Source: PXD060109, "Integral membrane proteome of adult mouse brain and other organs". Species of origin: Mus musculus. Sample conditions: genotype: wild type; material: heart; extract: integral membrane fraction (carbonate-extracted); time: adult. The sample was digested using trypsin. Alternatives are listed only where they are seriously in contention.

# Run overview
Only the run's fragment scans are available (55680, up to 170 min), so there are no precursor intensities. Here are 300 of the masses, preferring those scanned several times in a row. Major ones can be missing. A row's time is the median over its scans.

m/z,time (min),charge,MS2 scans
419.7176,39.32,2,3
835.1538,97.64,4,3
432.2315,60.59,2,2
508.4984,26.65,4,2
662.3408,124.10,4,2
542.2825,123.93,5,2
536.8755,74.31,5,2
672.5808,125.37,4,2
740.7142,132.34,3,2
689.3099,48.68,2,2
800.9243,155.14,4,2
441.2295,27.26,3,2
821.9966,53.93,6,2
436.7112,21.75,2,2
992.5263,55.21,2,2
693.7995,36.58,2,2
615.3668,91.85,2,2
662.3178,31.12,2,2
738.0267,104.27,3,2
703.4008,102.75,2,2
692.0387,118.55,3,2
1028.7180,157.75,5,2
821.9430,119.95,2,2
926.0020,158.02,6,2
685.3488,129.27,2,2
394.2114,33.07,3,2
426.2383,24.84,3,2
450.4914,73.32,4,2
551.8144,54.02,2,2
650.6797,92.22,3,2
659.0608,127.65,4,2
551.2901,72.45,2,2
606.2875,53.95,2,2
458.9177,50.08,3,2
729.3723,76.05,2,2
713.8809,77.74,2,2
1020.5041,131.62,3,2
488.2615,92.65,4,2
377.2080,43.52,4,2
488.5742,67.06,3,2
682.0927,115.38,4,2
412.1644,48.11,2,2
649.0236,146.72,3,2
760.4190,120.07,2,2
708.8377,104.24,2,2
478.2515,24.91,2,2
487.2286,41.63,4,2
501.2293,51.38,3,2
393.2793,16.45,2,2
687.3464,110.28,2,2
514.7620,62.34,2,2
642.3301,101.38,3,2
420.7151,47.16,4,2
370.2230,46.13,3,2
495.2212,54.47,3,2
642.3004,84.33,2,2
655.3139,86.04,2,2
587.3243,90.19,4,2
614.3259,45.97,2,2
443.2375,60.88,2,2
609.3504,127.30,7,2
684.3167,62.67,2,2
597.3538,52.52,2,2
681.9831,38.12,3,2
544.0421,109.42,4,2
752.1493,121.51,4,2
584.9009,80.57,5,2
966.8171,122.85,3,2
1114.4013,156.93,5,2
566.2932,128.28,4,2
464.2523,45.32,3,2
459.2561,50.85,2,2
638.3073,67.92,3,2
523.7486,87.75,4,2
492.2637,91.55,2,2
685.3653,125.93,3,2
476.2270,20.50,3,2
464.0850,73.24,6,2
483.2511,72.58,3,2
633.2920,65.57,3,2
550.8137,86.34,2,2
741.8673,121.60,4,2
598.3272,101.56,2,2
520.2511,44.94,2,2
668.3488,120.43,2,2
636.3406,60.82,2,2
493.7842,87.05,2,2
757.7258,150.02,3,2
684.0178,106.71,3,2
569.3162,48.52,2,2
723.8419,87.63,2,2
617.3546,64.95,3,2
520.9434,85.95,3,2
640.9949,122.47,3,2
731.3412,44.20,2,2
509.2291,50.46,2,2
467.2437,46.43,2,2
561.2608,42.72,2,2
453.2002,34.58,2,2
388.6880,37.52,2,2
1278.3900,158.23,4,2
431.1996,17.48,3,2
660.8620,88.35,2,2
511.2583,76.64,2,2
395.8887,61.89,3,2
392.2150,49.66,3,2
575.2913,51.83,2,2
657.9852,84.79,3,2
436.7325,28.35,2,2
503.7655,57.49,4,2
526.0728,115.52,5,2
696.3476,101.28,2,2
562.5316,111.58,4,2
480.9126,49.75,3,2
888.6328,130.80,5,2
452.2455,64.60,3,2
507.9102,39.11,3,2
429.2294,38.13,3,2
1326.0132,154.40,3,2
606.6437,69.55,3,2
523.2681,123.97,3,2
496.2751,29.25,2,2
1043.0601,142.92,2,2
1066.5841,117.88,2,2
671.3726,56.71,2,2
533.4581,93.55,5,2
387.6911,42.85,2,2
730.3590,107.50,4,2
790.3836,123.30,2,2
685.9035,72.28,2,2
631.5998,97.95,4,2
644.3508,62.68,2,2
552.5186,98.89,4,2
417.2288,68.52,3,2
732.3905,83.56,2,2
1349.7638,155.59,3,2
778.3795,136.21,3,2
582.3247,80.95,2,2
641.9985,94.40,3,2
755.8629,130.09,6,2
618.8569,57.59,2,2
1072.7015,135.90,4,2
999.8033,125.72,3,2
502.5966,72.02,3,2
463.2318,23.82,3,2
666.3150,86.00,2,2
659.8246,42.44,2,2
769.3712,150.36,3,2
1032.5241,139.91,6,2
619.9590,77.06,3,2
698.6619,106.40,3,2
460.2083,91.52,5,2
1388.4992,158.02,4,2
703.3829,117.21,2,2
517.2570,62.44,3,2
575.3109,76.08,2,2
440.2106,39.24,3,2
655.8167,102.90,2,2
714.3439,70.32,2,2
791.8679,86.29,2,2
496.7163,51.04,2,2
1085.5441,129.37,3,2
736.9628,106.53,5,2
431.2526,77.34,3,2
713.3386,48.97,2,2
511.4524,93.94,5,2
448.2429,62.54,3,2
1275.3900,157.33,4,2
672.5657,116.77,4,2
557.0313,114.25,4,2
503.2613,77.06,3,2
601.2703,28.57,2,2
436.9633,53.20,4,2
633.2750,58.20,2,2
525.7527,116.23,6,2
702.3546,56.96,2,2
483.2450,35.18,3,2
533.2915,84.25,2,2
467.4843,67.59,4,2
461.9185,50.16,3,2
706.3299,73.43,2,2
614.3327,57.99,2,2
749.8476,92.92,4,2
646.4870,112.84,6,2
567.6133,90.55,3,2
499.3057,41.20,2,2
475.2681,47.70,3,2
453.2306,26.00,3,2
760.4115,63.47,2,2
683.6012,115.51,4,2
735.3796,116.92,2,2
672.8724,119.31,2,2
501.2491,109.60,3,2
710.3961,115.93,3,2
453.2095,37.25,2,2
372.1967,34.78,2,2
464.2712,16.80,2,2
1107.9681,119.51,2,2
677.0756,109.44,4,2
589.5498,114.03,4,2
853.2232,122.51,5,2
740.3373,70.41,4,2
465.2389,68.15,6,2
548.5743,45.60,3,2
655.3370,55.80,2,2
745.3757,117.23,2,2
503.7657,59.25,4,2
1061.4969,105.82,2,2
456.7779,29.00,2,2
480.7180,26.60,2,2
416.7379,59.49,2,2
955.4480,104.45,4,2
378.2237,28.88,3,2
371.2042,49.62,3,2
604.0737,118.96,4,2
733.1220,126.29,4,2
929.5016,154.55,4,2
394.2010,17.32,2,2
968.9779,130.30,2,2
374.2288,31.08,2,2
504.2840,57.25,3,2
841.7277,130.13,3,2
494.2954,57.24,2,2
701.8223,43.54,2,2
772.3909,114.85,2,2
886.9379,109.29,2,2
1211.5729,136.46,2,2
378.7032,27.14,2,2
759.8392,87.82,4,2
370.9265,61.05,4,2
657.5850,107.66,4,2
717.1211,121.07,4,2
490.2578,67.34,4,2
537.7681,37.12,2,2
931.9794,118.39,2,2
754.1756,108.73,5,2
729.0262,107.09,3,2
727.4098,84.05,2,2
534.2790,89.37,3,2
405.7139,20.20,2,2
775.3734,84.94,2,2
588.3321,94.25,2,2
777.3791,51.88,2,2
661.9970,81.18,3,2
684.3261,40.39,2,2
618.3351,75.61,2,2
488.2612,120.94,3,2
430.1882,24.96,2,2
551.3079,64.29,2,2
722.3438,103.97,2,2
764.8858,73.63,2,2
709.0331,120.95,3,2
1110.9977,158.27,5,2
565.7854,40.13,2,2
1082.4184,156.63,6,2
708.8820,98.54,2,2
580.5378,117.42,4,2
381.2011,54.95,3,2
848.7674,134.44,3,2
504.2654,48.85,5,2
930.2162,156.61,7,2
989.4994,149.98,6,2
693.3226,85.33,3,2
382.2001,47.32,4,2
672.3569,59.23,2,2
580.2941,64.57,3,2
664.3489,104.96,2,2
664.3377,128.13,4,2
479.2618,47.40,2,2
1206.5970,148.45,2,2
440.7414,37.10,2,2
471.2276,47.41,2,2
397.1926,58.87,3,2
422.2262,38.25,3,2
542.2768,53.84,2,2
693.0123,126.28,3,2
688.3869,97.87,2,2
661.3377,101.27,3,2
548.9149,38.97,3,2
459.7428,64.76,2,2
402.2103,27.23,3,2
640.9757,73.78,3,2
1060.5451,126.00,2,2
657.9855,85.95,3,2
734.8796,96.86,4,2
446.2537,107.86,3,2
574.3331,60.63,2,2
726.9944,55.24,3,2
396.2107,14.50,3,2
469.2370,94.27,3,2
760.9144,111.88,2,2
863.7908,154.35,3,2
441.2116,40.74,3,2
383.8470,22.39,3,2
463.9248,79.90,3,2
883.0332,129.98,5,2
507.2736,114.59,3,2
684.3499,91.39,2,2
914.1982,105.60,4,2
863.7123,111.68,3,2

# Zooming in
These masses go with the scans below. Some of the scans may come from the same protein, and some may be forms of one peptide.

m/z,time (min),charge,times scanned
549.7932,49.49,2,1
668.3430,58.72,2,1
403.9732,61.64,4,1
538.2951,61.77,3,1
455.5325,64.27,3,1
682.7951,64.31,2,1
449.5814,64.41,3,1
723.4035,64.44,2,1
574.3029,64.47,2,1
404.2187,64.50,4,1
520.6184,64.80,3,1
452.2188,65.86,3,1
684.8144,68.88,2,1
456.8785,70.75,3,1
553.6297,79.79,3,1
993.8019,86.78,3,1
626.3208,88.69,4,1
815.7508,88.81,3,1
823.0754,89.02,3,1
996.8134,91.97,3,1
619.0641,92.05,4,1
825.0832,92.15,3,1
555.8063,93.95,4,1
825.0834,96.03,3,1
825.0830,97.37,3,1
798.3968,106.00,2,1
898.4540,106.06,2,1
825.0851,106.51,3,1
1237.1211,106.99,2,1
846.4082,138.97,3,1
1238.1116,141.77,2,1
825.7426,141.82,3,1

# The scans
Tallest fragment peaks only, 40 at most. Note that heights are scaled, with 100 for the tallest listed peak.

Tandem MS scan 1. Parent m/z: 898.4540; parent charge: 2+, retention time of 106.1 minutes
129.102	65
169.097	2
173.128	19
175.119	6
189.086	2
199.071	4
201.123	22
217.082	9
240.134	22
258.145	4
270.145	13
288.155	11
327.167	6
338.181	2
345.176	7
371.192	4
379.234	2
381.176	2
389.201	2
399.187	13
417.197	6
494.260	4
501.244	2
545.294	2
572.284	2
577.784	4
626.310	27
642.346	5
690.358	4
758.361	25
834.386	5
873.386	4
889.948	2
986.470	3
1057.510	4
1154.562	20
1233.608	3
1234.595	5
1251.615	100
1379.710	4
Assignments:
- y1 +R, 175.119
- y2 +Y, 338.181
- y3 +Y, 501.244
- y4 +A, 572.284
- y5 +W, 758.361
- y6 +D, 873.386
- y7 +I, 986.470
- y8 +A, 1057.510
- y9 +P, 1154.562
- y9++, 577.784
- y10 +P, 1251.615
- y10++, 626.310
- y11 +K, 1379.710
- y11++, 690.358
- b2 +SL, 201.123
- b3 +S, 288.155
- b4 +E, 417.197
- b5 +K, 545.294
- b6 +P, 642.346
- y10-H2O, 1233.608
- y10-NH3, 1234.595
- b3-H2O, 270.145
- b4-H2O, 399.187
- a2, 173.128
- a4, 389.201
- prec-NH3++, 889.948
- internal PA, 169.097
- internal SE-CO, 189.086
- internal SE-H2O, 199.071
- internal SE, 217.082
- internal EK-H2O, 240.134
- internal EK, 258.145
- internal SEK-H2O, 327.167
- internal SEK, 345.176
- internal PPAI, 379.234
- internal PPAID, 494.260
Sequences that fit:
#1 SLSEKPPAIDWAYYR | confident, 99%

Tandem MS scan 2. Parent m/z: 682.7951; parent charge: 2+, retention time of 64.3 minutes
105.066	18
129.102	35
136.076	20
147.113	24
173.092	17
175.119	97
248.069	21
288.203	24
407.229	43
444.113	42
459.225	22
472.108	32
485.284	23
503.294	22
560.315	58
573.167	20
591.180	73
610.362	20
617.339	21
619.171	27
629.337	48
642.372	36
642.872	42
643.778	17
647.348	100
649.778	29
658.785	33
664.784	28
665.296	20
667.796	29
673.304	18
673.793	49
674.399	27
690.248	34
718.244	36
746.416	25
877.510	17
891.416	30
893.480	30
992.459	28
Assignments:
- y1 +R, 175.119
- y2 +L, 288.203
- y4 +SQ, 503.294
- y5 +G, 560.315
- y6 +S, 647.348
- y7 +V, 746.416
- y8 +F, 893.480
- b2 +SC[Carbamidomethyl], 248.069
- b4 +AE[Cation:Al], 472.108
- b5 +F, 619.171
- b6 +V, 718.244
- y4-H2O, 485.284
- y6-H2O, 629.337
- a4, 444.113
- a5, 591.180
- a6, 690.248
- prec-H2O++, 673.793
Sequences that fit:
#1 SC[Carbamidomethyl]AEFVSGSQLR with an aluminium ion in place of three protons (+23.958 Da); the site is not settled | fairly confident, 90%

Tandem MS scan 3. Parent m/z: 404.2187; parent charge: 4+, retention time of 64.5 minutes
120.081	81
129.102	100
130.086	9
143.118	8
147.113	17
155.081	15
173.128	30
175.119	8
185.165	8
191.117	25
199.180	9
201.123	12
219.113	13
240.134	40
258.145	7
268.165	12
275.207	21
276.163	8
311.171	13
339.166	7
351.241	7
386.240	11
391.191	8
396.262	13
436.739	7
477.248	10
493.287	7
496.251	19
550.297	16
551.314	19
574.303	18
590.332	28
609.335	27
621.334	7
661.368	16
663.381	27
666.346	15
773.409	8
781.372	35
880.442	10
Assignments:
- y1 +K, 147.113
- y2 +K, 275.207
- y4 +FE, 551.314
- y4++, 276.163
- y5 +D, 666.346
- y6 +D, 781.372
- y6++, 391.191
- y7 +V, 880.442
- y10++ +PGL, 574.303
- b4, 339.166
- b7 +KPG, 621.334
- b7++, 311.171
- y1-H2O, 129.102
- y1-NH3, 130.086
- y3-H2O, 386.240
- a3, 240.134
- internal PG, 155.081
- internal EK, 258.145
- internal PGL, 268.165
- internal VAKP, 396.262
- imm F, 120.081
Sequences that fit:
#1 AN[Ammonia-loss]VAKPGLVDDFEKK | leaning, 70%

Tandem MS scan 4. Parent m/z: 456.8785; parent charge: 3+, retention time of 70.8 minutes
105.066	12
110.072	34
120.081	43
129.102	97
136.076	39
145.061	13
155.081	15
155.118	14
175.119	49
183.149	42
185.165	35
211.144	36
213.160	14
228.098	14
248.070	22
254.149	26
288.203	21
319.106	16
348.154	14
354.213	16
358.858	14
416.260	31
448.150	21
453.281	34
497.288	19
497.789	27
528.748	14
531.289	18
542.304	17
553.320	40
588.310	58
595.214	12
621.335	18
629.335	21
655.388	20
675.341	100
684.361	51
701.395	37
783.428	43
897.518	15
Compared with scan 2, the neutral mass is about 4.04 Da heavier. Recurring here: scan 2's b2, y1 and y2.
Assignments:
- y1 +R, 175.119
- y2 +L, 288.203
- y3 +Q, 416.260
- y4 +S[Formyl], 531.289
- y5 +G, 588.310
- y6 +S, 675.341
- b2 +SC[Carbamidomethyl], 248.070
- b3 +A, 319.106
- b4 +E, 448.150
- b5 +F, 595.214
- internal AEF, 348.154
- imm F, 120.081
Sequences that fit:
#1 SC[Carbamidomethyl]AEFVSGS[Formyl]QLR | fairly confident, 90%

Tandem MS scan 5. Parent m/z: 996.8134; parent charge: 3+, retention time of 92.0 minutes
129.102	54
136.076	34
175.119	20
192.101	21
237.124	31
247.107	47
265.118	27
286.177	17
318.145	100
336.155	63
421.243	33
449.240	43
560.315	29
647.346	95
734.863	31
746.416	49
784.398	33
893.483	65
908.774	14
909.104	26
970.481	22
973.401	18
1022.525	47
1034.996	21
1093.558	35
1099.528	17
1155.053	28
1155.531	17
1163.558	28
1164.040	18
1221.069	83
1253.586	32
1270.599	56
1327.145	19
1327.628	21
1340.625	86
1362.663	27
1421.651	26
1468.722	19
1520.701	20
Against scan 2, this peptide measures about 1623.84 Da heavier. Recurring here: that scan's y1, y5, y6, y7 and y8.
Assignments:
- y1 +R, 175.119
- y5, 560.315
- y6 +S, 647.346
- y7 +V, 746.416
- y8 +F, 893.483
- y9 +E, 1022.525
- y10 +A, 1093.558
- y11 +C[Carbamidomethyl], 1253.586
- y12 +S, 1340.625
- y13 +K, 1468.722
- y13++, 734.863
- y14++ +V, 784.398
- y17++ +KED, 970.481
- y18++ +E, 1034.996
- y19++ +E, 1099.528
- y20++ +Q, 1163.558
- y21++ +D, 1221.069
- y22++ +V, 1270.599
- y23++ +L, 1327.145
- y24++ +A, 1362.663
- y24+++, 908.774
- b2 +YT, 265.118
- b3 +A, 336.155
- b4 +L, 449.240
- b12, 1421.651
- b13 +V, 1520.701
- b2-H2O, 247.107
- b3-H2O, 318.145
- a2, 237.124
- a4, 421.243
- internal TAL, 286.177
- imm Y, 136.076
- y24+++ 13C, 909.104
Sequences that fit:
#1 YTALVDQEEKEDVKSC[Carbamidomethyl]AEFVSGSQLR | confident, 99%

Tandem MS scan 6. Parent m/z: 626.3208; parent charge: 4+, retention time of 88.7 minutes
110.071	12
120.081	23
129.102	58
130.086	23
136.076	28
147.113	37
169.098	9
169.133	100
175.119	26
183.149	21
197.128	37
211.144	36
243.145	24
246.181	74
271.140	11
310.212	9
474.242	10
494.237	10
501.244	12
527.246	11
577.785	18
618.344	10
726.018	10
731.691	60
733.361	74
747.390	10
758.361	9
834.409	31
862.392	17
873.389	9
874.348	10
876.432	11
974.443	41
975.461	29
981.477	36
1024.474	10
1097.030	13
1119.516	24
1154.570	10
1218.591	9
Assignments:
- y1 +K, 147.113
- y2 +V, 246.181
- y5 +KED, 618.344
- y6 +E, 747.390
- y7 +E, 876.432
- y9 +DQ, 1119.516
- y10 +V, 1218.591
- y18++, 1097.030
- y18+++, 731.691
- b2 +IP, 211.144
- b3 +V, 310.212
- y1-H2O, 129.102
- y1-NH3, 130.086
- y8-NH3++, 494.237
- y16-NH3++, 975.461
- b10-NH3, 1154.570
- b10-NH3++, 577.785
- a2, 183.149
- internal PV-CO, 169.133
- internal PV, 197.128
- internal PEDK[Carbamidomethyl], 527.246
- imm Y, 136.076
Sequences that fit:
#1 IPVPEDK[Carbamidomethyl]YTALVDQEEKEDVK | doubtful, 35%

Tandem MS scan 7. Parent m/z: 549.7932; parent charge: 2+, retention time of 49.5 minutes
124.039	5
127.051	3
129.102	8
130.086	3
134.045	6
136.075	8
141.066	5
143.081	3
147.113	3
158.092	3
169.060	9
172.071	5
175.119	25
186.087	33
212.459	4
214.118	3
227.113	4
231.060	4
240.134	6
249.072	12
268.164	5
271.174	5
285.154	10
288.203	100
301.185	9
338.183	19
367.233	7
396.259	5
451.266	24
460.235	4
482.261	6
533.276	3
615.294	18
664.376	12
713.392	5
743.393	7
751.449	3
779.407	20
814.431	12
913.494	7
Assignments:
- y1 +D, 134.045
- y2 +D, 249.072
- y6, 615.294
- y7 +K, 743.393
- y8 +A, 814.431
- y9 +V, 913.494
- b2 +AN, 186.087
- b3 +V, 285.154
- b8, 751.449
- y2-H2O, 231.060
- b2-NH3, 169.060
- b4-H2O, 338.183
- a2, 158.092
- internal PGL, 268.164
- internal PGLV, 367.233
- internal VAKP, 396.259
- internal PGLVD, 482.261
Sequences that fit:
#1 ANVAKPGLVDD | confident, 99%

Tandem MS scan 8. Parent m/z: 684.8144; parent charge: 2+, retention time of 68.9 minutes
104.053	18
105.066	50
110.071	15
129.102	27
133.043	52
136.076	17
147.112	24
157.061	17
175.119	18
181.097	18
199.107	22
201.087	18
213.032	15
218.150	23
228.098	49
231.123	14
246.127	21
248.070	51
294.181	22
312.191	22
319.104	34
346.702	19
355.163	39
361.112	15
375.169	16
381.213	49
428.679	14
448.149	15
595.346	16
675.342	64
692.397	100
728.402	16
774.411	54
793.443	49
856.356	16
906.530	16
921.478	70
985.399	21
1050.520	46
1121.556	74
Assignments:
- y1 +R, 175.119
- y6, 675.342
- y7 +V, 774.411
- y8 +F, 921.478
- y9 +E, 1050.520
- y10 +A, 1121.556
- b2 +SC[Carbamidomethyl], 248.070
- b3 +A, 319.104
- b4 +E, 448.149
- imm C(cam), 133.043
Sequences that fit:
#1 SC[Carbamidomethyl]AEFVS[Formyl]GSQLR | tentative, 45%
#2 SC[Carbamidomethyl]AEFVSGS[Formyl]QLR | tentative, 45%
Positional isomers that this scan does not fully resolve.

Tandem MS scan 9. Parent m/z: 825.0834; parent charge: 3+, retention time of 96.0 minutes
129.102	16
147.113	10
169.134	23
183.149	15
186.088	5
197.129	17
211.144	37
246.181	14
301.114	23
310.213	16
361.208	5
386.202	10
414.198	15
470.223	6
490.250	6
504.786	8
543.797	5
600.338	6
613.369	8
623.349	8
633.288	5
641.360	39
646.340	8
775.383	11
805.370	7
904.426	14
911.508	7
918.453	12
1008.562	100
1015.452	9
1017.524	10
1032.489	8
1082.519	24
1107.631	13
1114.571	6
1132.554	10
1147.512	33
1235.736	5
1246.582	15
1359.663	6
Assignments:
- y1 +K, 147.113
- y2 +V, 246.181
- y3 +D, 361.208
- y4 +E, 490.250
- y5 +K[Formyl], 646.340
- y6 +E, 775.383
- y7 +E, 904.426
- y8 +Q, 1032.489
- y9 +D, 1147.512
- y10 +V, 1246.582
- y11 +L, 1359.663
- y18++, 1082.519
- b2 +IP, 211.144
- b3 +V, 310.213
- b10, 1114.571
- y1-H2O, 129.102
- y8-NH3, 1015.452
- a2, 183.149
- internal PV-CO, 169.134
- internal PV, 197.129
- internal PEDK, 470.223
- internal PEDKY, 633.288
Sequences that fit:
#1 IPVPEDKYTALVDQEEK[Formyl]EDVK | fairly confident, 90%

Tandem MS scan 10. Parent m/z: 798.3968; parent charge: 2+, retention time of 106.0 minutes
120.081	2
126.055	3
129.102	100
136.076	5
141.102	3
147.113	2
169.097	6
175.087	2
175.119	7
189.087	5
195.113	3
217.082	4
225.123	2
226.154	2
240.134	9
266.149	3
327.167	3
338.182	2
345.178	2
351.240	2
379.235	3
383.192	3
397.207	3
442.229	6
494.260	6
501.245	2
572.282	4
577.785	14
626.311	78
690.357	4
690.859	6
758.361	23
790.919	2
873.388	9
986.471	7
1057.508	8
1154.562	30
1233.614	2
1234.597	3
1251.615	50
Against scan 1, the neutral mass is about 200.11 Da lighter. The peaks in common include that scan's y6, y7, y8, y9, y9++, y10, y10++ and y11++. Shifted by that mass: that scan's b4 to 217.082 (b2 here), b5 to 345.178 (b3 here), b6 to 442.229 (b4 here).
Assignments:
- y1 +R, 175.119
- y2 +Y, 338.182
- y3 +Y, 501.245
- y4 +A, 572.282
- y5 +W, 758.361
- y6 +D, 873.388
- y7 +I, 986.471
- y8 +A, 1057.508
- y9 +P, 1154.562
- y9++, 577.785
- y10 +P, 1251.615
- y10++, 626.311
- y11++ +K, 690.357
- b2 +SE, 217.082
- b3 +K, 345.178
- b4 +P, 442.229
- y10-H2O, 1233.614
- y10-NH3, 1234.597
- b3-H2O, 327.167
- a2, 189.087
- internal PA-CO, 141.102
- internal PA, 169.097
- internal PP, 195.113
- internal KP, 226.154
- internal PPA, 266.149
- internal PPAI, 379.235
- internal PAID, 397.207
- internal PPAID, 494.260
- imm Y, 136.076
- y11++ 13C, 690.859
Sequences that fit:
#1 SEKPPAIDWAYYR | confident, 99%

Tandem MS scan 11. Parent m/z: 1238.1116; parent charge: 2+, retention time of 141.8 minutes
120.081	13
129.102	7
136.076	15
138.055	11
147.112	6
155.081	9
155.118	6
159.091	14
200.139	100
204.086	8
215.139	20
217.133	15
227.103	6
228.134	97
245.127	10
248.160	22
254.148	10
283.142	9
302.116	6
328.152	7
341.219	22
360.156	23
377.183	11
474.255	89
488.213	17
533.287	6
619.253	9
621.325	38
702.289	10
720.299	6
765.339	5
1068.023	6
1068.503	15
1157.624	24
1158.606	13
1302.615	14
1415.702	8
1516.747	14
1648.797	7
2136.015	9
Assignments:
- y1 +K, 147.112
- y2 +T, 248.160
- y4 +PE, 474.255
- y5 +F, 621.325
- y11, 1302.615
- y12 +I, 1415.702
- y13 +T, 1516.747
- b2 +NI, 228.134
- b3 +I, 341.219
- y1-H2O, 129.102
- a2, 200.139
- internal TI, 215.139
- internal PF-CO, 217.133
- internal PE, 227.103
- internal PF, 245.127
- internal PET, 328.152
- internal PFD, 360.156
- internal PFDQ, 488.213
- internal PFDQM, 619.253
- internal PFDQMT, 720.299
- imm F, 120.081
Sequences that fit:
#1 NIIPFDQMTID[Dehydrated]DLNEIFPETK | doubtful, 15%
#2 NIIPFDQMTIDD[Dehydrated]LNEIFPETK | doubtful, 15%
Positional isomers that this scan does not fully resolve.

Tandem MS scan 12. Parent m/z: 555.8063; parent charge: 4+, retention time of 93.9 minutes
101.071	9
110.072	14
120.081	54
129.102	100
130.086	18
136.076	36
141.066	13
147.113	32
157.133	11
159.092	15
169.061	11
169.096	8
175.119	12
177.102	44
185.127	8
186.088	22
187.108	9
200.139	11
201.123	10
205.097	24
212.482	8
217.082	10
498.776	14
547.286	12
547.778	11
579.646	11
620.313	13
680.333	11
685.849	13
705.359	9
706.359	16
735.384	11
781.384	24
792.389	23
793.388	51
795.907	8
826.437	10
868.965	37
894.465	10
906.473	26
Assignments:
- y1 +K, 147.113
- y11++, 685.849
- y12++ +V, 735.384
- y14+++ +GL, 547.286
- y15++ +P, 868.965
- y15+++, 579.646
- b2 +AN, 186.088
- y1-H2O, 129.102
- y1-NH3, 130.086
- b2-NH3, 169.061
- imm F, 120.081
- imm Y, 136.076
Sequences that fit:
#1 ANVAKPGLVDDFEKKYNALK | fairly confident, 90%

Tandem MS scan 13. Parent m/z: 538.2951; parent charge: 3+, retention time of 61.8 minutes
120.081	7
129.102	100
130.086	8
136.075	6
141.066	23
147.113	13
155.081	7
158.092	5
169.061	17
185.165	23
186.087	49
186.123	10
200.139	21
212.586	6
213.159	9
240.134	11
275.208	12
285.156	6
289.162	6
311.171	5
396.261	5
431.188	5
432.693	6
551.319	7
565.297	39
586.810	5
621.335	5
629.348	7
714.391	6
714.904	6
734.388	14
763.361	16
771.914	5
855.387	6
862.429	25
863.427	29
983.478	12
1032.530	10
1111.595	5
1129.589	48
Assignments:
- y1 +K, 147.113
- y2 +K, 275.208
- y4 +FE, 551.319
- y6 +D[Dehydrated]D, 763.361
- y7 +V, 862.429
- y9 +GL, 1032.530
- y10 +P, 1129.589
- y10++, 565.297
- y11++ +K, 629.348
- b2 +AN, 186.087
- b3 +V, 285.156
- y1-H2O, 129.102
- y1-NH3, 130.086
- b2-NH3, 169.061
- b7-NH3, 621.335
- b7-NH3++, 311.171
- a2, 158.092
- internal PG, 155.081
- internal LV-CO, 185.165
- internal AK, 200.139
- internal LV, 213.159
- internal VAKP, 396.261
- imm F, 120.081
Sequences that fit:
#1 ANVAKPGLVD[Dehydrated]DFEKK | tentative, 45%
#2 ANVAKPGLVDD[Dehydrated]FEKK | tentative, 45%
Positional isomers that this scan does not fully resolve.

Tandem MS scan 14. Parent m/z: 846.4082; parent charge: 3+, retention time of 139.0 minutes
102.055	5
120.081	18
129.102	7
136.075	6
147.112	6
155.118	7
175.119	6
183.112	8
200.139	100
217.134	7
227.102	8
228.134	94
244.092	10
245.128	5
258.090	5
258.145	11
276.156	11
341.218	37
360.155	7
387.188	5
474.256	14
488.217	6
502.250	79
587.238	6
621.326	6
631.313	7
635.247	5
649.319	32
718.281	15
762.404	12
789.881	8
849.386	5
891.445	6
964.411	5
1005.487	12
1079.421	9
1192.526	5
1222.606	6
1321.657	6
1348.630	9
Assignments:
- y1 +K, 147.112
- y2 +T[Formyl], 276.156
- y4 +PE, 502.250
- y5 +F, 649.319
- y6 +I, 762.404
- y7 +E, 891.445
- y8 +N, 1005.487
- y11 +DDL, 1348.630
- b2 +NI, 228.134
- b3 +I, 341.218
- y1-H2O, 129.102
- y2-H2O, 258.145
- y3-H2O, 387.188
- y5-H2O, 631.313
- a2, 200.139
- internal PF-CO, 217.134
- internal PE, 227.102
- internal DQ, 244.092
- internal PF, 245.128
- internal PFD, 360.155
- internal PFDQ, 488.217
- internal PFDQM[Oxidation], 635.247
- imm E, 102.055
- imm F, 120.081
Sequences that fit:
#1 NIIPFDQM[Oxidation]TIDDLNEIFPET[Formyl]K | leaning, 80%
#2 NIIP[Oxidation]FDQMTIDDLNEIFPET[Formyl]K | doubtful, 10%
Positional isomers that this scan does not fully resolve.

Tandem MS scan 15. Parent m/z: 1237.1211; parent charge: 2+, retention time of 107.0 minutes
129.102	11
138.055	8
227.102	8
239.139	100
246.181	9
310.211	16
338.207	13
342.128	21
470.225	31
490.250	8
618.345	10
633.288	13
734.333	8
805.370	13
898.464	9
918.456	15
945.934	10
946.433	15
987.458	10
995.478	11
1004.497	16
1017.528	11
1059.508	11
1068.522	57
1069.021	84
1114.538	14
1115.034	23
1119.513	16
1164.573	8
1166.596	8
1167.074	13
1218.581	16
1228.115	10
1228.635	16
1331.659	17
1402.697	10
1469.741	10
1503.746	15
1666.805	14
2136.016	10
Assignments:
- y2 +VK, 246.181
- y4 +ED, 490.250
- y5 +K, 618.345
- y8 +QEE, 1004.497
- y9 +D, 1119.513
- y10 +V, 1218.581
- y11 +L, 1331.659
- y12 +A, 1402.697
- y13 +T, 1503.746
- y14 +Y, 1666.805
- y18, 2136.016
- y18++, 1068.522
- y20++ +PV, 1166.596
- b2 +[Formyl]-IP, 239.139
- b3 +V, 338.207
- b13, 1469.741
- b19++, 1114.538
- y1-H2O, 129.102
- y8-NH3, 987.458
- y18-H2O++, 1059.508
- a3, 310.211
- prec-H2O++, 1228.115
- internal PE, 227.102
- internal PED, 342.128
- internal PEDK, 470.225
- internal PEDKY, 633.288
- internal PEDKYT, 734.333
- y18++ 13C, 1069.021
- b19++ 13C, 1115.034
Sequences that fit:
#1 [Formyl]-IPVPEDKYTALVDQEEKEDVK | fairly confident, 85%

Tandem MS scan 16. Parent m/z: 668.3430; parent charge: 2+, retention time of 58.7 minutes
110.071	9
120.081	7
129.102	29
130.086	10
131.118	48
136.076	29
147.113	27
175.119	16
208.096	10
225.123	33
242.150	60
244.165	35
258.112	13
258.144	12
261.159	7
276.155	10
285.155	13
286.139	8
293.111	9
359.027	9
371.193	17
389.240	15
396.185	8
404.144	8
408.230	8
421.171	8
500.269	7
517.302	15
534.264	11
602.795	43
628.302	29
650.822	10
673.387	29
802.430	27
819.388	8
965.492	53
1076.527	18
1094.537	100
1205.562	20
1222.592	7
Assignments:
- y1 +K, 147.113
- y2 +E, 276.155
- y3 +L, 389.240
- y4 +Q, 517.302
- y5 +K[Formyl], 673.387
- y6 +E, 802.430
- y7 +Y, 965.492
- y8 +E, 1094.537
- y9 +Q, 1222.592
- b2 +IQ, 242.150
- b3 +E, 371.193
- b6 +YEK[Formyl], 819.388
- y1-H2O, 129.102
- y1-NH3, 130.086
- y2-H2O, 258.144
- y4-NH3, 500.269
- y8-H2O, 1076.527
- y9-NH3, 1205.562
- y9-H2O++, 602.795
- b2-NH3, 225.123
- internal K[Formyl]Q, 285.155
- internal EK[Formyl], 286.139
- internal EY, 293.111
- internal QEY, 421.171
- imm Y, 136.076
Sequences that fit:
#1 IQEYEK[Formyl]QLEK | fairly confident, 90%

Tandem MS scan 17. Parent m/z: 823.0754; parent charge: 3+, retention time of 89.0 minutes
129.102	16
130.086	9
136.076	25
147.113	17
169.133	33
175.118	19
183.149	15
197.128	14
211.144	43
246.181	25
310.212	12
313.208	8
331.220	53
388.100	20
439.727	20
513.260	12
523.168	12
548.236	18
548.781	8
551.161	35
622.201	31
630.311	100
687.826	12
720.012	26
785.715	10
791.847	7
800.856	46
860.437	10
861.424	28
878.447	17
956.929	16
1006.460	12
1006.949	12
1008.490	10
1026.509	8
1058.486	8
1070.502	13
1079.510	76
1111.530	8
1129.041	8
Assignments:
- y1 +K, 147.113
- y2 +V, 246.181
- y18++, 1079.510
- y18+++, 720.012
- y19++ +V, 1129.041
- b2 +IP, 211.144
- b3 +V, 310.212
- b19++, 1111.530
- y1-H2O, 129.102
- y1-NH3, 130.086
- y18-H2O++, 1070.502
- b9-NH3, 1026.509
- b10-H2O++, 548.781
- a2, 183.149
- imm Y, 136.076
Sequences that fit:
#1 IPVPEDKYTALVDQEEKEDVK plus a sodium ion in place of a proton (+21.982 Da), site not determined | tentative, 40%

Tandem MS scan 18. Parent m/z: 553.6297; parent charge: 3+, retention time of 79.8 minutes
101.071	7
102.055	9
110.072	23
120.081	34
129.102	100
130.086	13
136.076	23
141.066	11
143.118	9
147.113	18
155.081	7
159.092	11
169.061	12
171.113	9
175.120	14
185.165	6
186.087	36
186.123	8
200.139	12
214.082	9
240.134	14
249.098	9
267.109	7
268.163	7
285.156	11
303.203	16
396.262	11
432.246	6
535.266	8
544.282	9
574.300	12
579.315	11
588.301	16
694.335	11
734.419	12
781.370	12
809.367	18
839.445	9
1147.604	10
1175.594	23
Relative to scan 7, the neutral mass is about 560.30 Da heavier. Recurring here: scan 7's b2 and b3. Shifted by that mass: scan 7's y1 to 694.335 (y5 here), y2 to 809.367 (y6 here), y6 to 1175.594 (y10 here).
Assignments:
- y1 +K, 147.113
- y2 +K[Formyl], 303.203
- y3 +E, 432.246
- y4 +F, 579.315
- y5 +D, 694.335
- y6 +D, 809.367
- y10, 1175.594
- y10++, 588.301
- b2 +AN, 186.087
- b3 +V, 285.156
- y1-H2O, 129.102
- y1-NH3, 130.086
- b2-NH3, 169.061
- b8-NH3, 734.419
- internal VAKP, 396.262
- imm E, 102.055
- imm F, 120.081
Sequences that fit:
#1 ANVAKPGLVDDFEK[Formyl]K | fairly confident, 90%

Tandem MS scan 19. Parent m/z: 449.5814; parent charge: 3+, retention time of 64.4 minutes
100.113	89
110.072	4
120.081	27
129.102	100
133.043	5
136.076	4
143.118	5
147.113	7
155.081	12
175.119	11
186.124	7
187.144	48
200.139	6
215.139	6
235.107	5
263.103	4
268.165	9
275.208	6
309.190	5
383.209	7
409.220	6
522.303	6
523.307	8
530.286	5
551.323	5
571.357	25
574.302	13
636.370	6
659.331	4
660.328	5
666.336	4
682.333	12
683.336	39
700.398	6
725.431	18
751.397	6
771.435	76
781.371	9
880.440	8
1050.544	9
Assignments:
- y1 +K, 147.113
- y2 +K, 275.208
- y4 +FE, 551.323
- y6 +DD, 781.371
- y7 +V, 880.440
- y9 +GL, 1050.544
- y10++ +P, 574.302
- b2 +AK, 200.139
- y1-H2O, 129.102
- imm F, 120.081
Sequences that fit:
#1 AKPGLVDDFEKK | fairly confident, 90%

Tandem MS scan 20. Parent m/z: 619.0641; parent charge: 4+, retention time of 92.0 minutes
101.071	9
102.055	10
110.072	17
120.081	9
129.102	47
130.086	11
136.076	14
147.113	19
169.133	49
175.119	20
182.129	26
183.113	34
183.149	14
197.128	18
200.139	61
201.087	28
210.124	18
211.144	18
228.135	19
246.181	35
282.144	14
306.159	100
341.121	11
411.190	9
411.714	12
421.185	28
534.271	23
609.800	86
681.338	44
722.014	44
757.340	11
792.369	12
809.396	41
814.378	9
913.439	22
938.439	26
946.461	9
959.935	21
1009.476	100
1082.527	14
Assignments:
- y1 +K, 147.113
- y2 +V, 246.181
- y10++, 609.800
- y18++, 1082.527
- y18+++, 722.014
- b2 +IP, 211.144
- y1-H2O, 129.102
- y1-NH3, 130.086
- a2, 183.149
- imm Q, 101.071
- imm E, 102.055
- imm Y, 136.076
Sequences that fit:
#1 IPVPEDKYT[Formyl]ALVDQEEKEDVK | doubtful, 20%
#2 IPVPEDK[Formyl]YTALVDQEEKEDVK | doubtful, 10%
Positional isomers that this scan does not fully resolve.

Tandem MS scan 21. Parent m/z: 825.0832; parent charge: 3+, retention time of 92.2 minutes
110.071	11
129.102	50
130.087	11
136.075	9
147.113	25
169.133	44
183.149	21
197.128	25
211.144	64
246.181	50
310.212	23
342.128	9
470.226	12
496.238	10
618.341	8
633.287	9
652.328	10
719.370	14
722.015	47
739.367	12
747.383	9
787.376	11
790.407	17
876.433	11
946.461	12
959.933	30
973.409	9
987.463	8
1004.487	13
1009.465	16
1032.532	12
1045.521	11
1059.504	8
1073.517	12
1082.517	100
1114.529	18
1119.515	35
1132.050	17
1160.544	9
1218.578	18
Same neutral mass as scan 15, at another charge, but 15 min earlier. A modification may sit on another residue here, which would move the fragments between the two sites. Shared peaks include scan 15's b19++, y2, y5, y8, y9 and y10.
Assignments:
- y1 +K, 147.113
- y2 +V, 246.181
- y5 +KED, 618.341
- y6 +E, 747.383
- y7 +E, 876.433
- y8 +Q, 1004.487
- y9 +D, 1119.515
- y10 +V, 1218.578
- y18++, 1082.517
- y18+++, 722.015
- y19++ +V, 1132.050
- b2 +IP, 211.144
- b3 +V, 310.212
- b19++, 1114.529
- y1-H2O, 129.102
- y1-NH3, 130.087
- y8-NH3, 987.463
- y18-H2O++, 1073.517
- b14-H2O++, 790.407
- a2, 183.149
- internal PV-CO, 169.133
- internal PV, 197.128
- internal PED, 342.128
- internal PEDK, 470.226
- internal PEDKY, 633.287
- imm Y, 136.075
Sequences that fit:
#1 IPVPEDKYT[Formyl]ALVDQEEKEDVK | leaning, 75%

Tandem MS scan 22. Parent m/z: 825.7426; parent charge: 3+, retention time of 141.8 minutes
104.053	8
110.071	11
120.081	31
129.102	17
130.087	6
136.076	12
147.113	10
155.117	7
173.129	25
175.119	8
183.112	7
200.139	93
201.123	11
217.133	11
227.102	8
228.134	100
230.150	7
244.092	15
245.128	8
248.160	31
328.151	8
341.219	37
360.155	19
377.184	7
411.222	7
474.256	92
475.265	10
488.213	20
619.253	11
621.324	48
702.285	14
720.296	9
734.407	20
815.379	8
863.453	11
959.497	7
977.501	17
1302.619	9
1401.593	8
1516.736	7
Assignments:
- y1 +K, 147.113
- y2 +T, 248.160
- y4 +PE, 474.256
- y5 +F, 621.324
- y6 +I, 734.407
- y7 +E, 863.453
- y8 +N, 977.501
- y11 +D[Dehydrated]DL, 1302.619
- b2 +NI, 228.134
- b3 +I, 341.219
- y1-H2O, 129.102
- y1-NH3, 130.087
- y2-H2O, 230.150
- a2, 200.139
- internal PF-CO, 217.133
- internal PE, 227.102
- internal DQ, 244.092
- internal PF, 245.128
- internal PET, 328.151
- internal PFD, 360.155
- internal PFDQ, 488.213
- internal PFDQM, 619.253
- imm M, 104.053
- imm F, 120.081
Sequences that fit:
#1 NIIPFDQMTID[Dehydrated]DLNEIFPETK | doubtful, 35%
#2 NIIPFDQMTIDD[Dehydrated]LNEIFPETK | doubtful, 35%
#3 NIIPFD[Dehydrated]QMTIDDLNEIFPETK | doubtful, 5%
#4 NIIPFDQMT[Dehydrated]IDDLNEIFPETK | doubtful, 5%
Positional isomers that this scan does not fully resolve.

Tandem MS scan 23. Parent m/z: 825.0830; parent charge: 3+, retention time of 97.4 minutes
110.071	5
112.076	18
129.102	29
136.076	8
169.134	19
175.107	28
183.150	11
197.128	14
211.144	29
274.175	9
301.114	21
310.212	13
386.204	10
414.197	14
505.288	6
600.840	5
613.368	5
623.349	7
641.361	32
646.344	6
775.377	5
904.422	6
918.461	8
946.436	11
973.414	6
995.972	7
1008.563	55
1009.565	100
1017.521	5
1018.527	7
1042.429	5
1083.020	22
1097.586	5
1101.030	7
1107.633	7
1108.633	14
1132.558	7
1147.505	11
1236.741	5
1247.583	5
Assignments: -
Sequences that fit: not identified

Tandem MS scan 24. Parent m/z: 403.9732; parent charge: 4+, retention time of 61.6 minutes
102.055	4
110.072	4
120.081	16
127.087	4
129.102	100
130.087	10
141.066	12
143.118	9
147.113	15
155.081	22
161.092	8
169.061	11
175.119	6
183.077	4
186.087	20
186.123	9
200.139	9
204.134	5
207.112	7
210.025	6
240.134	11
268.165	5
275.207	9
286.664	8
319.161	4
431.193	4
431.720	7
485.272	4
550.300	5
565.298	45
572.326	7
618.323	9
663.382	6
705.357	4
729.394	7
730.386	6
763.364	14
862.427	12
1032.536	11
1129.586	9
Assignments:
- y1 +K, 147.113
- y2 +K, 275.207
- y6, 763.364
- y7 +V, 862.427
- y7++, 431.720
- y9 +GL, 1032.536
- y10 +P, 1129.586
- y10++, 565.298
- b2 +AN, 186.087
- y1-H2O, 129.102
- y1-NH3, 130.087
- b2-NH3, 169.061
- internal PGL, 268.165
- imm E, 102.055
- imm F, 120.081
Sequences that fit:
#1 ANVAKPGLVD[Dehydrated]DFEKK | tentative, 40%
#2 ANVAKPGLVDD[Dehydrated]FEKK | tentative, 40%
#3 ANVAKPGLVDDFE[Dehydrated]KK | doubtful, 10%
Positional isomers that this scan does not fully resolve.

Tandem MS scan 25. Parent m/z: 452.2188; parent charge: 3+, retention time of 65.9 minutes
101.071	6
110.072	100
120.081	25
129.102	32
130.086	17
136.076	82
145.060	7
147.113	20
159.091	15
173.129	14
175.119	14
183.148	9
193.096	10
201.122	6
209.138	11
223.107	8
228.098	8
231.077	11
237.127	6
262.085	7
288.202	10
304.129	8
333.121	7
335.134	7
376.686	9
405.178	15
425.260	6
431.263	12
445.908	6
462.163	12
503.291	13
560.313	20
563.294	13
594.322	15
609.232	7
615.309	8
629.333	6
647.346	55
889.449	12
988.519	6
Compared with scan 2, this peptide measures about 9.94 Da lighter. Recurring here: scan 2's y1, y2, y4, y5 and y6. Moved by the same mass: that scan's b4 to 462.163, b5 to 609.232.
Assignments:
- y1 +R, 175.119
- y2 +L, 288.202
- y4 +SQ, 503.291
- y5 +G, 560.313
- y6 +S, 647.346
- b2 +SC[Propionamide], 262.085
- b3 +A, 333.121
- b4 +E, 462.163
- b5 +F, 609.232
- y6-H2O, 629.333
- imm Q, 101.071
- imm F, 120.081
Sequences that fit:
#1 SC[Propionamide]AEFVSGSQLR | leaning, 75%

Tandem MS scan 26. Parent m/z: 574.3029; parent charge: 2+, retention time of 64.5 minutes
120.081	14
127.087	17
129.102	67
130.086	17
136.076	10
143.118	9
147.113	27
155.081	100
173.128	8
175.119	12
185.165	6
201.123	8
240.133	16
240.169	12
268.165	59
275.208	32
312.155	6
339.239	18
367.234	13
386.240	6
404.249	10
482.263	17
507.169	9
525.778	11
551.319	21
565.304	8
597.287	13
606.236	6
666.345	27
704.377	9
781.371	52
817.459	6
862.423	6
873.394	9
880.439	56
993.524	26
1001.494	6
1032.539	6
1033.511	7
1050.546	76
Relative to scan 19, this peptide measures about 199.13 Da lighter. Recurring here: that scan's y1, y2, y4, y6, y7 and y9.
Assignments:
- y1 +K, 147.113
- y2 +K, 275.208
- y3 +E, 404.249
- y4 +F, 551.319
- y5 +D, 666.345
- y6 +D, 781.371
- y7 +V, 880.439
- y8 +L, 993.524
- y9 +G, 1050.546
- y9++, 525.778
- b2 +PG, 155.081
- b3 +L, 268.165
- b4 +V, 367.234
- b5 +D, 482.263
- b6 +D, 597.287
- b8 +FE, 873.394
- b9 +K, 1001.494
- y1-H2O, 129.102
- y1-NH3, 130.086
- y3-H2O, 386.240
- y7-H2O, 862.423
- y9-H2O, 1032.539
- y9-NH3, 1033.511
- a2, 127.087
- a3, 240.169
- a4, 339.239
- internal DDFE, 507.169
- imm F, 120.081
Sequences that fit:
#1 PGLVDDFEKK | confident, 99%

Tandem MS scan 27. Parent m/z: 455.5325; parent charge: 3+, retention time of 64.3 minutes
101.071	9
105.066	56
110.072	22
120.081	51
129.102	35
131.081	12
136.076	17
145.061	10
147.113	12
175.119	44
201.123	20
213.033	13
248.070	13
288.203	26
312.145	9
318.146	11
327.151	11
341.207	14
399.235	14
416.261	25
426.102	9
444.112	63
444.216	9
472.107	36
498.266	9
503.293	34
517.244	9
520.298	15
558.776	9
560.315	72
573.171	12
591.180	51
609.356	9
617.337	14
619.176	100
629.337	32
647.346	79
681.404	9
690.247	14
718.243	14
Same neutral mass as scan 2, in a different charge state and at about the same time. Shared peaks include scan 2's b4, b5, b6, y1, y2, y4, y5 and y6.
Assignments:
- y1 +R, 175.119
- y2 +L, 288.203
- y3 +Q, 416.261
- y4 +S, 503.293
- y5 +G, 560.315
- y6 +S, 647.346
- b2 +SC[Carbamidomethyl], 248.070
- b4 +AE[Cation:Al], 472.107
- b5 +F, 619.176
- b6 +V, 718.243
- y3-NH3, 399.235
- y6-H2O, 629.337
- a4, 444.112
- a5, 591.180
- a6, 690.247
- internal SG, 145.061
- imm Q, 101.071
- imm F, 120.081
Sequences that fit:
#1 SC[Carbamidomethyl]AEFVSGSQLR and an aluminium ion in place of three protons (+23.958 Da), position not fixed by the fragments | fairly confident, 90%

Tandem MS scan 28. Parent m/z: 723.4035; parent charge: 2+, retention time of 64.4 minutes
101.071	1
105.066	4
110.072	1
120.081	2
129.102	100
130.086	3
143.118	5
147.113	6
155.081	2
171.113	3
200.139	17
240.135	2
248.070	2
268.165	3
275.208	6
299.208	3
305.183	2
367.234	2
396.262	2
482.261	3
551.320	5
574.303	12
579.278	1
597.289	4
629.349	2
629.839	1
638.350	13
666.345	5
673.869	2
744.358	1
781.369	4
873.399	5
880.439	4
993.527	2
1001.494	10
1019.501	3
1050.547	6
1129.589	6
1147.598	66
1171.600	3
Relative to scan 19, this peptide measures about 99.07 Da heavier. The peaks in common include that scan's y1, y2, y4, y6, y7, y9 and y10++. Moved by the same mass: scan 19's b2 to 299.208 (b3 here).
Assignments:
- y1 +K, 147.113
- y2 +K, 275.208
- y4 +FE, 551.320
- y5 +D, 666.345
- y6 +D, 781.369
- y7 +V, 880.439
- y8 +L, 993.527
- y9 +G, 1050.547
- y10 +P, 1147.598
- y10++, 574.303
- y11++ +K, 638.350
- y12++ +A, 673.869
- b2 +VA, 171.113
- b3 +K, 299.208
- b4 +P, 396.262
- b11, 1171.600
- y1-H2O, 129.102
- y1-NH3, 130.086
- y10-H2O, 1129.589
- y11-H2O++, 629.349
- y11-NH3++, 629.839
- a2, 143.118
- internal PG, 155.081
- internal AK, 200.139
- internal PGL, 268.165
- internal PGLV, 367.234
- internal PGLVD, 482.261
- internal PGLVDD, 597.289
- imm F, 120.081
Sequences that fit:
#1 VAKPGLVDDFEKK | confident, 99%

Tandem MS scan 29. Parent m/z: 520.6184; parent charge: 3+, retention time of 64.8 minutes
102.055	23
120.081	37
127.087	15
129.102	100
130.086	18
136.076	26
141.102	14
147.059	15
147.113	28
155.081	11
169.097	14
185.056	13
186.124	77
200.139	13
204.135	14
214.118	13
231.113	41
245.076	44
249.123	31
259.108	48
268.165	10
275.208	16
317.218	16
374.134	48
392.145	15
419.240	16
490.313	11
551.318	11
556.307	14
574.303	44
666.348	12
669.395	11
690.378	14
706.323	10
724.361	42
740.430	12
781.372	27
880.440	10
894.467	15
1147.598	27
Relative to scan 28, the neutral mass is about 114.04 Da heavier. Recurring here: scan 28's y1, y2, y4, y5, y6, y7, y10 and y10++.
Assignments:
- y1 +K, 147.113
- y2 +K, 275.208
- y4 +FE, 551.318
- y5 +D, 666.348
- y6 +D, 781.372
- y7 +V, 880.440
- y10 +PGL, 1147.598
- y10++, 574.303
- b2 +NV, 214.118
- y1-H2O, 129.102
- y1-NH3, 130.086
- a2, 186.124
- internal PGL, 268.165
- internal DFE-H2O, 374.134
- internal DFE, 392.145
- imm E, 102.055
- imm F, 120.081
Sequences that fit:
#1 NVAKPGLVDDFEKK | confident, 99%

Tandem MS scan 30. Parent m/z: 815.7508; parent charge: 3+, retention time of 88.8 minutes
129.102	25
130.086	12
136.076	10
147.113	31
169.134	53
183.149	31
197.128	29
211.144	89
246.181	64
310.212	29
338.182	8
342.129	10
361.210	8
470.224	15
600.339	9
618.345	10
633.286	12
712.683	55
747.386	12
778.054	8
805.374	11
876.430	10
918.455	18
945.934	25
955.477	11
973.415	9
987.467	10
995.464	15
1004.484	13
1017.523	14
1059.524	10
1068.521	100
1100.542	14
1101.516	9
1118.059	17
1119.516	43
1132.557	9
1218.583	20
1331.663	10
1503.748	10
Compared with scan 15, this peptide measures about 28.00 Da lighter. Shared peaks include that scan's y2, y5, y8, y9, y10, y11, y13 and y18++. Shifted by that mass, divided by the ion's charge: that scan's b2 to 211.144, b3 to 310.212, b19++ to 1100.542.
Assignments:
- y1 +K, 147.113
- y2 +V, 246.181
- y3 +D, 361.210
- y5 +KE, 618.345
- y6 +E, 747.386
- y7 +E, 876.430
- y8 +Q, 1004.484
- y9 +D, 1119.516
- y10 +V, 1218.583
- y11 +L, 1331.663
- y13 +TA, 1503.748
- y16++ +DKY, 955.477
- y18++ +PE, 1068.521
- y18+++, 712.683
- y19++ +V, 1118.059
- y20+++ +P, 778.054
- b2 +IP, 211.144
- b3 +V, 310.212
- b19++, 1100.542
- y1-H2O, 129.102
- y1-NH3, 130.086
- y5-H2O, 600.339
- y8-NH3, 987.467
- y9-H2O, 1101.516
- y18-H2O++, 1059.524
- a2, 183.149
- internal PV-CO, 169.134
- internal PV, 197.128
- internal PED, 342.129
- internal PEDK, 470.224
- internal PEDKY, 633.286
- imm Y, 136.076
Sequences that fit:
#1 IPVPEDKYTALVDQEEKEDVK | confident, 99%

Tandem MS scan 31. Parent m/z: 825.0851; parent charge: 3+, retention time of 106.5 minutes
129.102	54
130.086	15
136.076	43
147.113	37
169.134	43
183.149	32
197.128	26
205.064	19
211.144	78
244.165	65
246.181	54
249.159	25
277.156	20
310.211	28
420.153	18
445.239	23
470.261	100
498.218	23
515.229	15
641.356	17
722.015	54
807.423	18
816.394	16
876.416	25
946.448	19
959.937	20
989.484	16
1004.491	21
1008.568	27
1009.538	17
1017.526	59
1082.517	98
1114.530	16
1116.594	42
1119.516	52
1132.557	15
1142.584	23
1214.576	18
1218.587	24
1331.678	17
The same precursor as scan 9, but 10 min later. A modification may sit on another residue here, which would move the fragments between the two sites. The peaks in common include scan 9's b2, b3, y1, y2 and y18++.
Assignments:
- y1 +K, 147.113
- y2 +V, 246.181
- y8, 1004.491
- y9 +D, 1119.516
- y10 +V, 1218.587
- y11 +L, 1331.678
- y18++, 1082.517
- y18+++, 722.015
- b2 +IP, 211.144
- b3 +V, 310.211
- b10, 1142.584
- b19++, 1114.530
- y1-H2O, 129.102
- y1-NH3, 130.086
- a2, 183.149
- internal PV-CO, 169.134
- internal PV, 197.128
- imm Y, 136.076
Sequences that fit:
#1 IPVPEDKYT[Formyl]ALVDQEEKEDVK | leaning, 70%
#2 IPVPEDK[Formyl]YTALVDQEEKEDVK | doubtful, 15%
Positional isomers that this scan does not fully resolve.

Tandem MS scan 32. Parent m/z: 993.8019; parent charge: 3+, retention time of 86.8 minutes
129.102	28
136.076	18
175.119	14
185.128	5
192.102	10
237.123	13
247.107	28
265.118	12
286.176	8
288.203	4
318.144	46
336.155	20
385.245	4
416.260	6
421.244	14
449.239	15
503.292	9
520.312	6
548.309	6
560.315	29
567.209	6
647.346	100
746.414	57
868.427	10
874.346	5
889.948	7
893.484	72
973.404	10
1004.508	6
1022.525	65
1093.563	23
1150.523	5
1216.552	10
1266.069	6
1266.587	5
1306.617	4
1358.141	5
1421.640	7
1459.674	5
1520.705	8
Relative to scan 5, the neutral mass is about 9.03 Da lighter. Shared peaks include scan 5's b13, y1, y5, y6, y7, y8, y9 and y10. Moved by the same mass, divided by the ion's charge: scan 5's y13 to 1459.674, y21++ to 1216.552, y22++ to 1266.069, y24++ to 1358.141.
Assignments:
- y1 +R, 175.119
- y2 +L, 288.203
- y3 +Q, 416.260
- y4 +S, 503.292
- y5 +G, 560.315
- y6 +S, 647.346
- y7 +V, 746.414
- y8 +F, 893.484
- y9 +E, 1022.525
- y10 +A, 1093.563
- y13 +KSC[Trioxidation], 1459.674
- y21++, 1216.552
- y22++ +V, 1266.069
- y24++ +AL, 1358.141
- b2 +YT, 265.118
- b3 +A, 336.155
- b4 +L, 449.239
- b5 +V, 548.309
- b11, 1306.617
- b12 +D, 1421.640
- b13 +V, 1520.705
- b15++ +KS, 868.427
- y9-H2O, 1004.508
- y20-NH3++, 1150.523
- b2-H2O, 247.107
- b3-H2O, 318.144
- a2, 237.123
- a4, 421.244
- a5, 520.312
- internal AL, 185.128
- internal TAL, 286.176
- internal TALV, 385.245
- imm Y, 136.076
Sequences that fit:
#1 YTALVDQEEKEDVKSC[Trioxidation]AEFVSGSQLR | leaning, 70%

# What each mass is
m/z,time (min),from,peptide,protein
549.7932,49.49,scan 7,ANVAKPGLVDD,Atp5pd
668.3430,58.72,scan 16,IQEYEK[Formyl]QLEK,Atp5pd
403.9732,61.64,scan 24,ANVAKPGLVD[Dehydrated]DFEKK (site uncertain),Atp5pd
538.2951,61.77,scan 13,ANVAKPGLVD[Dehydrated]DFEKK (site uncertain),Atp5pd
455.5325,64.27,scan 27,SC[Carbamidomethyl]AEFVSGSQLR with an aluminium ion in place of three protons (+23.958 Da); the site is not settled,Atp5pd
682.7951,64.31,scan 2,SC[Carbamidomethyl]AEFVSGSQLR + an aluminium ion in place of three protons (+23.958 Da) (site open),Atp5pd
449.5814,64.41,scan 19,AKPGLVDDFEKK,Atp5pd
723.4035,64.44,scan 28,VAKPGLVDDFEKK,Atp5pd
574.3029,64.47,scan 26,PGLVDDFEKK,Atp5pd
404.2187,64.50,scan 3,AN[Ammonia-loss]VAKPGLVDDFEKK (uncertain),"Atp5pd, if the peptide is right"
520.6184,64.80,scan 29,NVAKPGLVDDFEKK,Atp5pd
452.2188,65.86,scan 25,SC[Propionamide]AEFVSGSQLR (uncertain),"Atp5pd, if the peptide is right"
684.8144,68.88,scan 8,SC[Carbamidomethyl]AEFVS[Formyl]GSQLR (site uncertain),Atp5pd
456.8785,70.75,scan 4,SC[Carbamidomethyl]AEFVSGS[Formyl]QLR,Atp5pd
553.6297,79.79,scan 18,ANVAKPGLVDDFEK[Formyl]K,Atp5pd
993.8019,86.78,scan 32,YTALVDQEEKEDVKSC[Trioxidation]AEFVSGSQLR (uncertain),"Atp5pd, if the peptide is right"
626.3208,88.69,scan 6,IPVPEDK[Carbamidomethyl]YTALVDQEEKEDVK (only a guess),"Atp5pd, if the peptide is right"
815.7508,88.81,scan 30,IPVPEDKYTALVDQEEKEDVK,Atp5pd
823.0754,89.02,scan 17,IPVPEDKYTALVDQEEKEDVK + a sodium ion in place of a proton (+21.982 Da) (site open) (only a guess),"Atp5pd, if the peptide is right"
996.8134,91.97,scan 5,YTALVDQEEKEDVKSC[Carbamidomethyl]AEFVSGSQLR,Atp5pd
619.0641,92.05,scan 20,IPVPEDKYT[Formyl]ALVDQEEKEDVK (only a guess),"Atp5pd, if the peptide is right"
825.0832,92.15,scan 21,IPVPEDKYT[Formyl]ALVDQEEKEDVK (uncertain),"Atp5pd, if the peptide is right"
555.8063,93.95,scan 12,ANVAKPGLVDDFEKKYNALK,Atp5pd
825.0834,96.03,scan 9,IPVPEDKYTALVDQEEK[Formyl]EDVK,Atp5pd
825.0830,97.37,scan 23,not assigned,-
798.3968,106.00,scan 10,SEKPPAIDWAYYR,Atp5pd
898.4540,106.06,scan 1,SLSEKPPAIDWAYYR,Atp5pd
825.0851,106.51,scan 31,IPVPEDKYT[Formyl]ALVDQEEKEDVK (site uncertain),Atp5pd
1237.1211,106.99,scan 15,[Formyl]-IPVPEDKYTALVDQEEKEDVK,Atp5pd
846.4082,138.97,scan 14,NIIPFDQM[Oxidation]TIDDLNEIFPET[Formyl]K (site uncertain),Atp5pd
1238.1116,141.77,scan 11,NIIPFDQMTID[Dehydrated]DLNEIFPETK (only a guess),"Atp5pd, if the peptide is right"
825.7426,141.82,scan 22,NIIPFDQMTID[Dehydrated]DLNEIFPETK (site uncertain),Atp5pd

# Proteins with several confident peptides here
- Scans 1, 2, 4, 5, 7, 8, 9, 10, 12, 13, 14, 15, 16, 18, 19, 22, 24, 26, 27, 28, 29, 30 and 31: 14 peptides of ATP synthase peripheral stalk subunit d, mitochondrial (Atp5pd, Q9DCX2). These scans cover residues 44-121 and 124-144 of its 161 residues. Scans 3, 6, 11, 17, 20, 21, 25 and 32 may belong here too.